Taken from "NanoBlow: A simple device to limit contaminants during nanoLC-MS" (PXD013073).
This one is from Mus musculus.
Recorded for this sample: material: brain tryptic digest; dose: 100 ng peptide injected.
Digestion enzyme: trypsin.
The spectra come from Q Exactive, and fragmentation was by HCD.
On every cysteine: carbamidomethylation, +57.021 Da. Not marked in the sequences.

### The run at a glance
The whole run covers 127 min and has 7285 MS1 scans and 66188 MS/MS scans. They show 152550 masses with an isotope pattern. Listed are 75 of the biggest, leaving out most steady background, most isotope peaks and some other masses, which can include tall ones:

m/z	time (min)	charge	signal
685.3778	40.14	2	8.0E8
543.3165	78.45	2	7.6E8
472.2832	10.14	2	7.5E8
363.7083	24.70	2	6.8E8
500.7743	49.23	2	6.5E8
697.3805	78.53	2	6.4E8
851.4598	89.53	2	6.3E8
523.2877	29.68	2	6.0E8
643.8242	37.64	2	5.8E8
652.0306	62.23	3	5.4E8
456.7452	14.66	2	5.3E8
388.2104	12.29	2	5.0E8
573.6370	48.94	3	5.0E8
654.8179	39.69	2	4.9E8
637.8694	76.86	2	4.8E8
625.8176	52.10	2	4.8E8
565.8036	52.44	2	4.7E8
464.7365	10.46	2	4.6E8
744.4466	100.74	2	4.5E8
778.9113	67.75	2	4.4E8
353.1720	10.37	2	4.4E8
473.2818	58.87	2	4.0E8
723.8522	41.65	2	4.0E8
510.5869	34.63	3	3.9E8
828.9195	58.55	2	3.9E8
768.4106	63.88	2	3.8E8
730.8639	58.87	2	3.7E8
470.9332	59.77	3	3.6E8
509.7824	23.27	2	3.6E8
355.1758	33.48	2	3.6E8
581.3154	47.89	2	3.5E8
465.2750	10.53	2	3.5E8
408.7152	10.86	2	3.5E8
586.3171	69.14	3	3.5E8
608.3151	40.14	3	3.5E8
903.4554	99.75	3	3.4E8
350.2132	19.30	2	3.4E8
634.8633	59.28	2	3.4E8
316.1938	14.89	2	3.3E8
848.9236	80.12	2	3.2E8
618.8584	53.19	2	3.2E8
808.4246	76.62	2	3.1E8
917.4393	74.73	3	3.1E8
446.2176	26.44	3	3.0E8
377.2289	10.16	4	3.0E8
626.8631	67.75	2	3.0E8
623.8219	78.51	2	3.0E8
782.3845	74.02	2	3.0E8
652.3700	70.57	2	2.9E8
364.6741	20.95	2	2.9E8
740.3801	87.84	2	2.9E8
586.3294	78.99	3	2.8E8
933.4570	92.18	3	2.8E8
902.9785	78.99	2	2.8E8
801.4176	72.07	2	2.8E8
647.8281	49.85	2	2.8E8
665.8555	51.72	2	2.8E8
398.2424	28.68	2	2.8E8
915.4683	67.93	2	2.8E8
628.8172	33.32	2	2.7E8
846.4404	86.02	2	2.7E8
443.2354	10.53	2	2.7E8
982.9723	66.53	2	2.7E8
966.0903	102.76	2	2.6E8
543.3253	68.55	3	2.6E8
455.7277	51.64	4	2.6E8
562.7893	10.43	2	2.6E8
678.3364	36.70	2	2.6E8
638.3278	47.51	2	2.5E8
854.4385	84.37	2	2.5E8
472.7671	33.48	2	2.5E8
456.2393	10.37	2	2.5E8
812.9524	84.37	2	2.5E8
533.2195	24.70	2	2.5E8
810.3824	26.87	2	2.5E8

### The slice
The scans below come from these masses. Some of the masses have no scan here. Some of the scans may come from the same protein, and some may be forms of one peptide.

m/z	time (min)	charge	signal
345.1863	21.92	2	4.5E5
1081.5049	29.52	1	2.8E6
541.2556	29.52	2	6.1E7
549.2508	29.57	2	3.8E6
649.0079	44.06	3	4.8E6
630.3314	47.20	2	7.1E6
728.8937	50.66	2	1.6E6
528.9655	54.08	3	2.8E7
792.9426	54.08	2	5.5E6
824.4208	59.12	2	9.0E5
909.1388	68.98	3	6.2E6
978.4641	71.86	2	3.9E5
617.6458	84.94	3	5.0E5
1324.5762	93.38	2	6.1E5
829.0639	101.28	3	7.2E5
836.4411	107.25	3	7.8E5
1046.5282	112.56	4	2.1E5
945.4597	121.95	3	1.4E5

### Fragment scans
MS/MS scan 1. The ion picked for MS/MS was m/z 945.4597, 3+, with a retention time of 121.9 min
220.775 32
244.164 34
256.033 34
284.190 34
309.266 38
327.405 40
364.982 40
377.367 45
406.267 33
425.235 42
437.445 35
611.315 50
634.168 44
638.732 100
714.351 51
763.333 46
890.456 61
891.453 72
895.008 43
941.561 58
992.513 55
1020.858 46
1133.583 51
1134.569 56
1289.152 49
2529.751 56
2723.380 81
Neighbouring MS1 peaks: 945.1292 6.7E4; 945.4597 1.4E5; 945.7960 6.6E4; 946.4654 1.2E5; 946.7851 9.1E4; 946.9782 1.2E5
Fragment ions: no ion series assigned
Peptide matches: unidentified

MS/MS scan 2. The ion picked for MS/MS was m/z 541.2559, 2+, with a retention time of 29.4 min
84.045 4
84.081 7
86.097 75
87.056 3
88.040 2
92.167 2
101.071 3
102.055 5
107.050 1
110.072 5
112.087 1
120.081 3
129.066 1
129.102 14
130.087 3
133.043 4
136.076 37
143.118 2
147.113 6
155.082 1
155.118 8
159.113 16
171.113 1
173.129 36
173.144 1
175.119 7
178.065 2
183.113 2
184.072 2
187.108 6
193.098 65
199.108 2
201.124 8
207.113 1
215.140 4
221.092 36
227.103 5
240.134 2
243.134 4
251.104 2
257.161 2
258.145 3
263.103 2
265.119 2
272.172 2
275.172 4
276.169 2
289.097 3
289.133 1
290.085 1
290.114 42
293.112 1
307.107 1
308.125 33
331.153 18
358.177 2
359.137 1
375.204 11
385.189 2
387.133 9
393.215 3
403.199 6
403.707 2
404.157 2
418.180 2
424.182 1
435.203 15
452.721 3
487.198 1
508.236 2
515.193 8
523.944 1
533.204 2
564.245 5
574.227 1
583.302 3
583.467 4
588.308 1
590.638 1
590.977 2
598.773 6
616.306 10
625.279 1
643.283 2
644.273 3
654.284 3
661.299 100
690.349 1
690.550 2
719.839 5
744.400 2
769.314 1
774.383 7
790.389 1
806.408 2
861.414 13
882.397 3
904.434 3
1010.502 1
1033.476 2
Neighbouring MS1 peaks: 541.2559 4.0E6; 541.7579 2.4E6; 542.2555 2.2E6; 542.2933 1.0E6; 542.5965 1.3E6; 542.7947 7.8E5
Fragment ions: y1 +K at 147.113; y2 +Q at 275.172; y3 +C at 435.203; y4 +E at 564.245; y5 +P at 661.299; y5 2+ at 331.153; y6 +I at 774.383; y7 +S at 861.414; b2 +GY at 221.092; b3 +S at 308.125; y1-H2O at 129.102; y1-NH3 at 130.087; y2-H2O at 257.161; y2-NH3 at 258.145; y3-NH3 at 418.180; y5-H2O at 643.283; y5-NH3 at 644.273; b3-H2O at 290.114; b4-H2O at 403.199; a2 at 193.098; int. SI-CO at 173.129; int. SI-H2O at 183.113; int. PE-CO at 199.108; int. SI at 201.124; int. PE at 227.103; int. YS at 251.104; int. CQ at 289.097; int. PEC at 387.133; int. PECQ at 515.193; Imm-E-H2O at 84.045; Imm-K-NH3 at 84.081; Imm-L/I at 86.097; Imm-Q at 101.071; Imm-E at 102.055; Imm-C(cam) at 133.043; Imm-Y at 136.076
Peptide matches:
- GYSIPECQK, 99%

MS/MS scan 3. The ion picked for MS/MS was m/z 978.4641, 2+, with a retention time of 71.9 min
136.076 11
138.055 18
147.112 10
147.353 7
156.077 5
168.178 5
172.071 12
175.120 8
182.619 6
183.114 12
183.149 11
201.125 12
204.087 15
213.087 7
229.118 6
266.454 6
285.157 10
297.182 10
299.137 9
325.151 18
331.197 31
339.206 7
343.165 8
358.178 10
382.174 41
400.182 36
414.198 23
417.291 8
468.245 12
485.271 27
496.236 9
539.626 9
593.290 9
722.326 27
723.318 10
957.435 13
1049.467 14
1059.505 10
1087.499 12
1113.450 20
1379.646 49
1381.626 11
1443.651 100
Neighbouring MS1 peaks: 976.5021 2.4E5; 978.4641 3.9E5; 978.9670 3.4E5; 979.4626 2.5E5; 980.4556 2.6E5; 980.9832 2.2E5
Fragment ions: y1 +K at 147.112; y3 +PS at 331.197; y5 +FD at 593.290; y8 +SNY at 957.435; y12 at 1443.651; y12 2+ at 722.326; b2 +EV at 229.118; b3 +N at 343.165; b4 +G at 400.182; y12-CH4SO at 1379.646; b3-H2O at 325.151; b4-H2O at 382.174; b5-NH3 at 496.236; a2 at 201.125; int. NG at 172.071; int. DP at 213.087; int. NGL at 285.157; int. PIM[Oxidation] at 358.178; Imm-Y at 136.076
Peptide matches:
- EVNGLPIM[Oxidation]ESNYFDPSK, 99%

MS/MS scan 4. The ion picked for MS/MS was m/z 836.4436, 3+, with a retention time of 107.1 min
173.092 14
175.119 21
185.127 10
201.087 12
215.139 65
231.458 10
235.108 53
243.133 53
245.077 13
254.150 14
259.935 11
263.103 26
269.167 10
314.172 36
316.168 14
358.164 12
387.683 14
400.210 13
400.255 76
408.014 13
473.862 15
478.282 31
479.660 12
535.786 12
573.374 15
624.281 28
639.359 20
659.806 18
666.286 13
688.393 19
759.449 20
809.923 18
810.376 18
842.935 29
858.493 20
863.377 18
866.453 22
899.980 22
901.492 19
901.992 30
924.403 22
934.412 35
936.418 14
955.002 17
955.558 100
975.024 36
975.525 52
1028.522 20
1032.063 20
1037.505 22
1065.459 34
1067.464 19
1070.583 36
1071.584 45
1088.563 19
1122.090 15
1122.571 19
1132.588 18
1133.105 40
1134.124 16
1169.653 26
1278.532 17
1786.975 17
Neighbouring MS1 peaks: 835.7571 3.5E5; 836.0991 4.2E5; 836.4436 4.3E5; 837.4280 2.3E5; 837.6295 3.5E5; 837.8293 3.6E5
Fragment ions: y4 at 400.255; y14 2+ at 809.923; y15 2+ +I at 866.453; y16 2+ +A at 901.992; y17 2+ +F at 975.525; y18 2+ +L at 1032.063; y20 2+ +AM at 1133.105; b2 +LE at 243.133; b3 +A at 314.172; y19-H2O 2+ at 1088.563; b20-H2O 2+ at 1122.571; a2 at 215.139; int. PGV at 254.150; int. AML at 316.168; int. IDE at 358.164
Peptide matches:
- LEAMLFAIDEINKDN[Deamidated]YLLPGVK, 40%
- LEAMLFAIDEIN[Deamidated]KDNYLLPGVK, 40%
These differ only in where the modification sits.

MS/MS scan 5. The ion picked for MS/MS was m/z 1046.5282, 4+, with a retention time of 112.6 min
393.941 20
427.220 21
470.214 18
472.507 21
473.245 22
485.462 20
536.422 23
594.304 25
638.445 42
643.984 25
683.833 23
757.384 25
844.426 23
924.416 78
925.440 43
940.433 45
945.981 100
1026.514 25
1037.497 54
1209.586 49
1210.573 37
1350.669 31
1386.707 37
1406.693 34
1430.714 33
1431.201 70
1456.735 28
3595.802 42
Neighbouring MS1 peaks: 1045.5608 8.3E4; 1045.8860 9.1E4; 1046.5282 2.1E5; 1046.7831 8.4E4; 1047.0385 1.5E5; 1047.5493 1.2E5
Fragment ions: y5 at 594.304; y8 +NSE at 924.416; y9 +L at 1037.497; y11 +TA at 1209.586; b13 2+ at 683.833; b14 2+ +F at 757.384; b27 2+ at 1431.201
Peptide matches:
- AALPSHVVTM[Oxidation]LDN[Deamidated]FPTNLHPMSQLSAAITALNSESNFAR, 25%
- AALPSHVVTMLDN[Deamidated]FPTNLHPM[Oxidation]SQLSAAITALNSESNFAR, 20%
These differ only in where the modification sits.

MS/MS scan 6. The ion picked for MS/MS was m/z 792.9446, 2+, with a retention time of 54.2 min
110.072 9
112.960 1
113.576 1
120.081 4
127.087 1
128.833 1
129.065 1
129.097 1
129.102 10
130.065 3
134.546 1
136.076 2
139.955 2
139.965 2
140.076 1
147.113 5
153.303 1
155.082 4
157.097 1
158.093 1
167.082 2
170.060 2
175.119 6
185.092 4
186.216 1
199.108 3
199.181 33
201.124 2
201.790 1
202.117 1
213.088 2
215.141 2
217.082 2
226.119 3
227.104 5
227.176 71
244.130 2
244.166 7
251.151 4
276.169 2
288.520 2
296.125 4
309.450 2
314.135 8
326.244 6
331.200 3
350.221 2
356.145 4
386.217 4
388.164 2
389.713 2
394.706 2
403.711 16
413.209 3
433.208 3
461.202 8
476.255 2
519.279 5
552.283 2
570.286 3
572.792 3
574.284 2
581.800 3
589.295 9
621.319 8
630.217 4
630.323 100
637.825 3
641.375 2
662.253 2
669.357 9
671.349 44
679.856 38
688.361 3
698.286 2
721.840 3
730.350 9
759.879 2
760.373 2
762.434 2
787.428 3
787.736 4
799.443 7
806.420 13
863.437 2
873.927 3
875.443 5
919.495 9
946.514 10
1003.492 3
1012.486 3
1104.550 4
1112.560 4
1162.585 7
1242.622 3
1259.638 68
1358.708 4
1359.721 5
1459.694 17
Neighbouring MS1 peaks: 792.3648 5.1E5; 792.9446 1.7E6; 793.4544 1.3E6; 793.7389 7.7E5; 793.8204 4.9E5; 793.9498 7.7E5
Fragment ions: y1 +R at 175.119; y3 +PN at 386.217; y6 +PTS at 671.349; y7 +K at 799.443; y8 +F at 946.514; y10 +SE at 1162.585; y10 2+ at 581.800; y11 +P at 1259.638; y11 2+ at 630.323; y12 +V at 1358.708; y12 2+ at 679.856; b2 +LI at 227.176; b3 +V at 326.244; y1-NH3 at 158.093; y10-H2O 2+ at 572.792; y11-NH3 at 1242.622; y11-H2O 2+ at 621.319; a2 at 199.181; int. PS-CO at 157.097; int. PS-H2O at 167.082; int. PS at 185.092; int. PT at 199.108; int. SE at 217.082; int. FK at 276.169; int. PSE-H2O at 296.125; int. PSE at 314.135; int. PSEF at 461.202; int. PSEFK at 589.295; Imm-F at 120.081; y12 isotope at 1359.721
Peptide matches:
- LIVPSEFKPTSPNR, 99%

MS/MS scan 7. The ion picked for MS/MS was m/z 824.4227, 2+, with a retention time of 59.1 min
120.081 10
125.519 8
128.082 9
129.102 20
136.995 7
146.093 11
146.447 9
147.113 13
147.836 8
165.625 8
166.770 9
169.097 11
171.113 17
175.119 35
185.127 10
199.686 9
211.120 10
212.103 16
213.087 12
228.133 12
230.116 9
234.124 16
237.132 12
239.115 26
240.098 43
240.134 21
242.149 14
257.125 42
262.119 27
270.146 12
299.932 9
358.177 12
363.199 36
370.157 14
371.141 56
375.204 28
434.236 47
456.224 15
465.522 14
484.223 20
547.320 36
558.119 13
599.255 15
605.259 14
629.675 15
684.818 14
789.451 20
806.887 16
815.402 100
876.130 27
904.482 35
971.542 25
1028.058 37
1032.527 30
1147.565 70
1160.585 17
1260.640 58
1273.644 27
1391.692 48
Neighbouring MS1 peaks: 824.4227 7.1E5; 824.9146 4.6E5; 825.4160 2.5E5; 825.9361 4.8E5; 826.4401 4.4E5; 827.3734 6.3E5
Fragment ions: y1 +R at 175.119; y3 +ST at 363.199; y4 +A at 434.236; y5 +L at 547.320; y7 +EL at 789.451; y8 +D at 904.482; y9 +Q at 1032.527; y10 +D at 1147.565; y11 +L at 1260.640; y12 +M at 1391.692; b2 +QQ at 257.125; b2-H2O at 239.115; b2-NH3 at 240.098; b3-H2O at 370.157; b3-NH3 at 371.141; b4-NH3 at 484.223; b5-NH3 at 599.255; p-H2O 2+ at 815.402; int. LA at 185.127
Peptide matches:
- QQMLDQDELLASTR, 90%

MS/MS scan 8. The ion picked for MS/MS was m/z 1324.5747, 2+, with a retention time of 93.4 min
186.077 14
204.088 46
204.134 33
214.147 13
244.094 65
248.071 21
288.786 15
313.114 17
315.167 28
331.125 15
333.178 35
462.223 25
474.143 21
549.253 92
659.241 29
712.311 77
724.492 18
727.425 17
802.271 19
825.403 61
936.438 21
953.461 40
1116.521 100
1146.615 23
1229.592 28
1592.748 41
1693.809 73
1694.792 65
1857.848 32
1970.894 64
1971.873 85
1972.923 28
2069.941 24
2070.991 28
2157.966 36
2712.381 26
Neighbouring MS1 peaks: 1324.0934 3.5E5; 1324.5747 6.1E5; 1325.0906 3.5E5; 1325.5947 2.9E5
Fragment ions: y2 +GK at 204.134; y3 +E at 333.178; y4 +E at 462.223; y5 +S at 549.253; y6 +Y at 712.311; y7 +L at 825.403; y8 +Q at 953.461; y9 +Y at 1116.521; y10 +I at 1229.592; y13 +TDF at 1592.748; y14 +T at 1693.809; y16 +N[Deamidated]Y at 1971.873; y17 +V at 2070.991; y18 +S at 2157.966; b2 +NE at 244.094; b3 +S at 331.125; y3-H2O at 315.167; y8-NH3 at 936.438; b3-H2O at 313.114; b6-H2O at 659.241; int. SC at 248.071
Peptide matches:
- NESCSVN[Deamidated]YTTDFIYQLYSEEGK, 35%
- NESCSVNYTTDFIYQLYSEEGK selected as M+1, 20%
A deamidated peptide is hard to tell from a heavier isotope of the unmodified one.

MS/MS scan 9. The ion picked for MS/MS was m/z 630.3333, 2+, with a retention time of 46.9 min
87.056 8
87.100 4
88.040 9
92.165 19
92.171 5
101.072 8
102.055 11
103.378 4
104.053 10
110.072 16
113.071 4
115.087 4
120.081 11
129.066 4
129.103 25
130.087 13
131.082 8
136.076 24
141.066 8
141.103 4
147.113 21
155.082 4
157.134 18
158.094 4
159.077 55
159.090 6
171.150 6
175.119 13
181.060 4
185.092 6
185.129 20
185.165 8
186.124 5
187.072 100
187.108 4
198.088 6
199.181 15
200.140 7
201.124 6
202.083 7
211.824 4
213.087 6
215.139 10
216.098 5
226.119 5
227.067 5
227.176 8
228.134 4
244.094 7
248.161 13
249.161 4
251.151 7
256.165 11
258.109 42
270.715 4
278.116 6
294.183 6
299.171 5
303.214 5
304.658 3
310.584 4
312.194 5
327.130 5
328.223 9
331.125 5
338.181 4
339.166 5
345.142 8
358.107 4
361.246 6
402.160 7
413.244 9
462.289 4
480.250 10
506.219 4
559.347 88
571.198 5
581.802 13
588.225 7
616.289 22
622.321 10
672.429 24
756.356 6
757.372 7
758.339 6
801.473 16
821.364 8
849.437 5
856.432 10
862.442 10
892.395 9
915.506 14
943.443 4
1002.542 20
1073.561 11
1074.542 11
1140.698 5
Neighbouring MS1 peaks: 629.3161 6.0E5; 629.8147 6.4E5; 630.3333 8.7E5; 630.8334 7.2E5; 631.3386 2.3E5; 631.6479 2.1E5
Fragment ions: y1 +K at 147.113; y2 +T at 248.161; y3 +L at 361.246; y4 +T at 462.289; y5 +P at 559.347; y6 +I at 672.429; y7 +E at 801.473; y9 +SN at 1002.542; b2 +DA at 187.072; b3 +A at 258.109; b4 +S at 345.142; b6 +NE at 588.225; y1-H2O at 129.103; y1-NH3 at 130.087; b4-H2O at 327.130; b6-NH3 at 571.198; a1 at 88.040; a2 at 159.077; int. SN at 202.083; int. TL at 215.139; int. NE-CO at 216.098; int. NE at 244.094; int. IPT-H2O at 294.183; int. IPT at 312.194; int. SNE at 331.125; int. ASNE at 402.160; Imm-N at 87.056; Imm-E at 102.055
Peptide matches:
- DAASNEIPTLTK, 99%

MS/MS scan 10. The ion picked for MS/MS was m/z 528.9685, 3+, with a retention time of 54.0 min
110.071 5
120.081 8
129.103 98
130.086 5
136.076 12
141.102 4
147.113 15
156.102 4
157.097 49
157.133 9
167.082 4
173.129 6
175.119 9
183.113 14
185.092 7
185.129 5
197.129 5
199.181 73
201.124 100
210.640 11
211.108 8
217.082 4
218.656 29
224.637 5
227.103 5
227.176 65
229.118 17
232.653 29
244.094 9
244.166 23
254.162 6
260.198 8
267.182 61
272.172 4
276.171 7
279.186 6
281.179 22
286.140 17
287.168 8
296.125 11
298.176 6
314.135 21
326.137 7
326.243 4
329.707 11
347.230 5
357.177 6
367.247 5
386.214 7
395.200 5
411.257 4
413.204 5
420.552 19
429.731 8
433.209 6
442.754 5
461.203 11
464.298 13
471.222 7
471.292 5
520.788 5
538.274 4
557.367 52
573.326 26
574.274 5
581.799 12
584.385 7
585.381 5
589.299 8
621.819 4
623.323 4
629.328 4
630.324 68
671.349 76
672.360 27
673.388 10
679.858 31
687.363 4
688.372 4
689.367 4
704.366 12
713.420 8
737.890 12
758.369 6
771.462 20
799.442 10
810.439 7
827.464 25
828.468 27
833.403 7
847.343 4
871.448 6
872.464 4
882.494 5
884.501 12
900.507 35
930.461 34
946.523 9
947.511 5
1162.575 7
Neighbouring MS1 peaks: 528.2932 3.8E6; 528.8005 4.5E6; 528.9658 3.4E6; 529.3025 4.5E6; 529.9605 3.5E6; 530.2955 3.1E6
Same neutral mass as scan 6, at another charge and at about the same time. The peaks in common include scan 6's y3, y6, y7, y8, y10, y10 2+, y11 2+ and y12 2+.
Fragment ions: y1 +R at 175.119; y3 +PN at 386.214; y6 +PTS at 671.349; y7 +K at 799.442; y8 +F at 946.523; y9 2+ +E at 538.274; y10 +S at 1162.575; y10 2+ at 581.799; y11 2+ +P at 630.324; y11 3+ at 420.552; y12 2+ +V at 679.858; b2 +LI at 227.176; b3 +V at 326.243; y11-NH3 2+ at 621.819; a2 at 199.181; int. PTS at 286.140; int. PSE-H2O at 296.125; int. PSE at 314.135; int. VPSE at 413.204; int. PSEF at 461.203; int. PSEFK at 589.299; Imm-F at 120.081
Peptide matches:
- LIVPSEFKPTSPNR, 98%
Apparently also in the isolation window: LPRPPPPEMPESLK [z=3] - y1 at 147.113; y2 at 260.198; y3 at 347.230; b3 at 367.247; b4 at 464.298; y5 at 573.326; y6 at 704.366; y7 at 833.403; b8 at 884.501; y8 at 930.461

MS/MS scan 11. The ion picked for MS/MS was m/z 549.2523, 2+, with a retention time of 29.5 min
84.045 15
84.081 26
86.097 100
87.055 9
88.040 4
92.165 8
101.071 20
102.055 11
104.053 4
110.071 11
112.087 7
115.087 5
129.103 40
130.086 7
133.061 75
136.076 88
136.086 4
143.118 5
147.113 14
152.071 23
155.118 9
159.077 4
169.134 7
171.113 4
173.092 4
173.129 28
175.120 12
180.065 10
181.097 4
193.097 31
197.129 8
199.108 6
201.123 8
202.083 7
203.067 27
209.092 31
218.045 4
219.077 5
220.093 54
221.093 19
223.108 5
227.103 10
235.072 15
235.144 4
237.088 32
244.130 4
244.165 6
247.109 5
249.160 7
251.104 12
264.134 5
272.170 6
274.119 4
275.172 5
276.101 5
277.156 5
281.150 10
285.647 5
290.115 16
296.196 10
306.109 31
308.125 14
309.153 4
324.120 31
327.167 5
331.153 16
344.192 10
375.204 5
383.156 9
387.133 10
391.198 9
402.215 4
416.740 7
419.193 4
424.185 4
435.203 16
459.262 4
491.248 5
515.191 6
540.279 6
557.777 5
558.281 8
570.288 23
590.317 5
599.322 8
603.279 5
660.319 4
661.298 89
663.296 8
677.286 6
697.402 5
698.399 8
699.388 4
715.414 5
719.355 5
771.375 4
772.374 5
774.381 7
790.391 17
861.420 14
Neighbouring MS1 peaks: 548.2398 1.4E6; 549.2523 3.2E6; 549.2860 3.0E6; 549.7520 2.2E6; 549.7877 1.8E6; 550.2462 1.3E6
Fragment ions: no ion series assigned
Peptide matches: no confident match

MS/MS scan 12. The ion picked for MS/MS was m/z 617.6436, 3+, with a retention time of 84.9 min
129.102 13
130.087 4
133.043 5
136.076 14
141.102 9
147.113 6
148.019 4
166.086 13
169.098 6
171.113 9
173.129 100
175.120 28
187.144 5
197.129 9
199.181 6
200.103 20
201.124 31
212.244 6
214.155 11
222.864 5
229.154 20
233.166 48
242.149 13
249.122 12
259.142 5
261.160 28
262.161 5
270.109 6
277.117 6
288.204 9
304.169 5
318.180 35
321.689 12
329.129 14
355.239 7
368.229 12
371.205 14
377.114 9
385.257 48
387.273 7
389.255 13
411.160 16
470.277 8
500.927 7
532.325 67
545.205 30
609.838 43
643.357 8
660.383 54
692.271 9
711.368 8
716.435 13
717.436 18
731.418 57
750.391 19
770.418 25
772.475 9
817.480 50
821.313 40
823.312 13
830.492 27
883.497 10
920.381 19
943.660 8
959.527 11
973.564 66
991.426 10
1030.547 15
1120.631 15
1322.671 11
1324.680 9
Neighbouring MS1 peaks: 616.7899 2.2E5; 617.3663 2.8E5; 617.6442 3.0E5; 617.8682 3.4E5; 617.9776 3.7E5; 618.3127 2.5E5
Fragment ions: y1 +R at 175.120; y2 +L at 288.204; y3 +P at 385.257; y4 +F at 532.325; y5 +Q at 660.383; y6 +A at 731.418; y7 +V at 830.492; y8 +E at 959.527; y11 +TDF at 1322.671; b2 +SI at 201.124; y3-NH3 at 368.229; y5-NH3 at 643.357; a2 at 173.129; int. PAC at 329.129; int. CTD at 377.114; int. PACTD at 545.205; int. PACTDF at 692.271; Imm-C(cam) at 133.043
Peptide matches:
- SIPACTDFEVAQFPLR, 99%
Apparently also in the isolation window: IFGVTTLDIVR [z=2] - b2 at 261.160; b3 at 318.180; y3 at 387.273; y6 at 716.435; y7 at 817.480; y9 at 973.564; y10 at 1120.631

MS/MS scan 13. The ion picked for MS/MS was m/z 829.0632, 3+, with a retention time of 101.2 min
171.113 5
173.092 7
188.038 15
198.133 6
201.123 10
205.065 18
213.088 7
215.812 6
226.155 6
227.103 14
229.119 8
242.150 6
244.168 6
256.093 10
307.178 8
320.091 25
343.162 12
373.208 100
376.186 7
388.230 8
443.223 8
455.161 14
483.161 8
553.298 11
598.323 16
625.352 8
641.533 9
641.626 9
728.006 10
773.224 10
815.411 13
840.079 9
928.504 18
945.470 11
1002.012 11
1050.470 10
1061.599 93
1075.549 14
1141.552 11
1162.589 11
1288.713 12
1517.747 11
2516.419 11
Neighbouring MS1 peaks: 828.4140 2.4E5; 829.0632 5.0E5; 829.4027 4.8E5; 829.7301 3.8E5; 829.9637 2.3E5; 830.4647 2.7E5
Fragment ions: y3 +PEK at 373.208; y7 at 815.411; y8 +L at 928.504; y9 +F at 1075.549; y10 +S at 1162.589; y16 2+ at 945.470; y17 2+ +L at 1002.012; b2 +GM[Oxidation] at 205.065; b3 +D at 320.091; b4 +Y at 483.161; b3-CH4SO at 256.093; a4 at 455.161; int. FLD at 376.186
Peptide matches:
- GM[Oxidation]DYLFSQHDLSFLDDVIPEK, 90%

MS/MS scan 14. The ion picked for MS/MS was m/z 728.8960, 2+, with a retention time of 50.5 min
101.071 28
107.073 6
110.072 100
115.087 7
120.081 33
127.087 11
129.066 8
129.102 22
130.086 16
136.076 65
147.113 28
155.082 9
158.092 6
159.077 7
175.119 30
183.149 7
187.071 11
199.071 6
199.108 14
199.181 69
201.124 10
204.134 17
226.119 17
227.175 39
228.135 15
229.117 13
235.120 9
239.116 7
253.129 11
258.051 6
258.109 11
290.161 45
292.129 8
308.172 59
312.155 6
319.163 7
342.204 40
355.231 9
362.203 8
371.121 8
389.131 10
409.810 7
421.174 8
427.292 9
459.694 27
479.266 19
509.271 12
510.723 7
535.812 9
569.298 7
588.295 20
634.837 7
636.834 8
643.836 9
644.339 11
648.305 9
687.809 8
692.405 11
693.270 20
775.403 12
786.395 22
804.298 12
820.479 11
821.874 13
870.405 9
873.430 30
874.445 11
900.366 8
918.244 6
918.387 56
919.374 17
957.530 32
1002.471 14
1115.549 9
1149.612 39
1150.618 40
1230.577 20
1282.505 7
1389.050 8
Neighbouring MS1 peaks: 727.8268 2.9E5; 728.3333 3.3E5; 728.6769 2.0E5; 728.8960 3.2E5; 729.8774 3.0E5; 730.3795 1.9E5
Fragment ions: y1 +K at 147.113; y3 +SQ at 362.203; y5 +PE at 588.295; y7 +PT at 786.395; y8 +S at 873.430; y9 +E at 1002.471; y10 +L at 1115.549; y11 +D at 1230.577; b2 +LI at 227.175; b3 +D at 342.204; y1-H2O at 129.102; y1-NH3 at 130.086; a2 at 199.181; Imm-Q at 101.071
Peptide matches:
- LIDLESPTPESQK, 90%

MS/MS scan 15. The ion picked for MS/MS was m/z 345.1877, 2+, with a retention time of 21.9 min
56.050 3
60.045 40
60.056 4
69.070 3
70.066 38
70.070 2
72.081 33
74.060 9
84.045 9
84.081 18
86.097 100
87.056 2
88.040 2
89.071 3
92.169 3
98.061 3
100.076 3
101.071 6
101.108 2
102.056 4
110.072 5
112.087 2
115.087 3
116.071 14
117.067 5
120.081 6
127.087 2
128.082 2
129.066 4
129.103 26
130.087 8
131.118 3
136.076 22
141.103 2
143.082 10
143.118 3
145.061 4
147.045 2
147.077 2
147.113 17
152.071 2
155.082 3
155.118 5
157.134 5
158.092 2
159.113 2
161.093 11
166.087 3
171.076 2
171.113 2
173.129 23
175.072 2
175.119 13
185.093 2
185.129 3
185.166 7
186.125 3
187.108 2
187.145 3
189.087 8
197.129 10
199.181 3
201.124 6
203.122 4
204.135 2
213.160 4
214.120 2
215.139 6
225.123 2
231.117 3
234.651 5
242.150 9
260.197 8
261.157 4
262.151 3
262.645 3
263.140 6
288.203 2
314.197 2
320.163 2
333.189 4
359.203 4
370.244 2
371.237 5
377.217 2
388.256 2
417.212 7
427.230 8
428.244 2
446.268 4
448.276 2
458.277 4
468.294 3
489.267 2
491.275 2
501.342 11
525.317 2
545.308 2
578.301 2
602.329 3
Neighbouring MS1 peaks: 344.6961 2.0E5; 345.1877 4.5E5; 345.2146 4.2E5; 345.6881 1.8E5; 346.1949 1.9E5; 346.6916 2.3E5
Fragment ions: y1 +F at 166.087; y2 +P at 263.140; y3 +G at 320.163; y4 +P at 417.212; y5 +K at 545.308; y6 +G at 602.329; b2 +SG at 145.061; b5 +KPG at 427.230; b5 2+ at 214.120; b6 2+ +P at 262.645; a1 at 60.045; a2 at 117.067; Imm-P at 70.066; Imm-K-NH3 at 84.081; Imm-K at 101.108; Imm-F at 120.081
Peptide matches:
- SGKPGPF, 80%

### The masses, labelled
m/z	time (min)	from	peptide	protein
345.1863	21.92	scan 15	SGKPGPF (uncertain)	Pafah1b1, if the peptide is right
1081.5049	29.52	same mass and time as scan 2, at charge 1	GYSIPECQK	Cs
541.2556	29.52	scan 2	GYSIPECQK	Cs
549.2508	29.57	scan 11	unknown	-
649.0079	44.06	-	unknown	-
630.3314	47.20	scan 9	DAASNEIPTLTK	Rtn4
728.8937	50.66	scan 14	LIDLESPTPESQK	Sipa1l1
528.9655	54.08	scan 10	LIVPSEFKPTSPNR	Slc4a4
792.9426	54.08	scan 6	LIVPSEFKPTSPNR	Slc4a4
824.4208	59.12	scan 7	QQMLDQDELLASTR	Kif5c
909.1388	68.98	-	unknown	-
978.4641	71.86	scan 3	EVNGLPIM[Oxidation]ESNYFDPSK	Ndufb11
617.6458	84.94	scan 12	SIPACTDFEVAQFPLR	Sparcl1
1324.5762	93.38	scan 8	NESCSVN[Deamidated]YTTDFIYQLYSEEGK (only a guess)	Pfkp, if the peptide is right
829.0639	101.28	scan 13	GM[Oxidation]DYLFSQHDLSFLDDVIPEK	Slc4a4
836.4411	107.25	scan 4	LEAMLFAIDEINKDN[Deamidated]YLLPGVK (site uncertain)	Grm3
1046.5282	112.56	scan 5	AALPSHVVTM[Oxidation]LDN[Deamidated]FPTNLHPMSQLSAAITALNSESNFAR (only a guess)	Cs, if the peptide is right
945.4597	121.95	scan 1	unknown	-

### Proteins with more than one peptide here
- Scans 6, 10 and 13: 2 peptides of Electrogenic sodium bicarbonate cotransporter 1 (Slc4a4, O88343). These scans cover residues 753-766 and 989-1009 of its 1079 residues.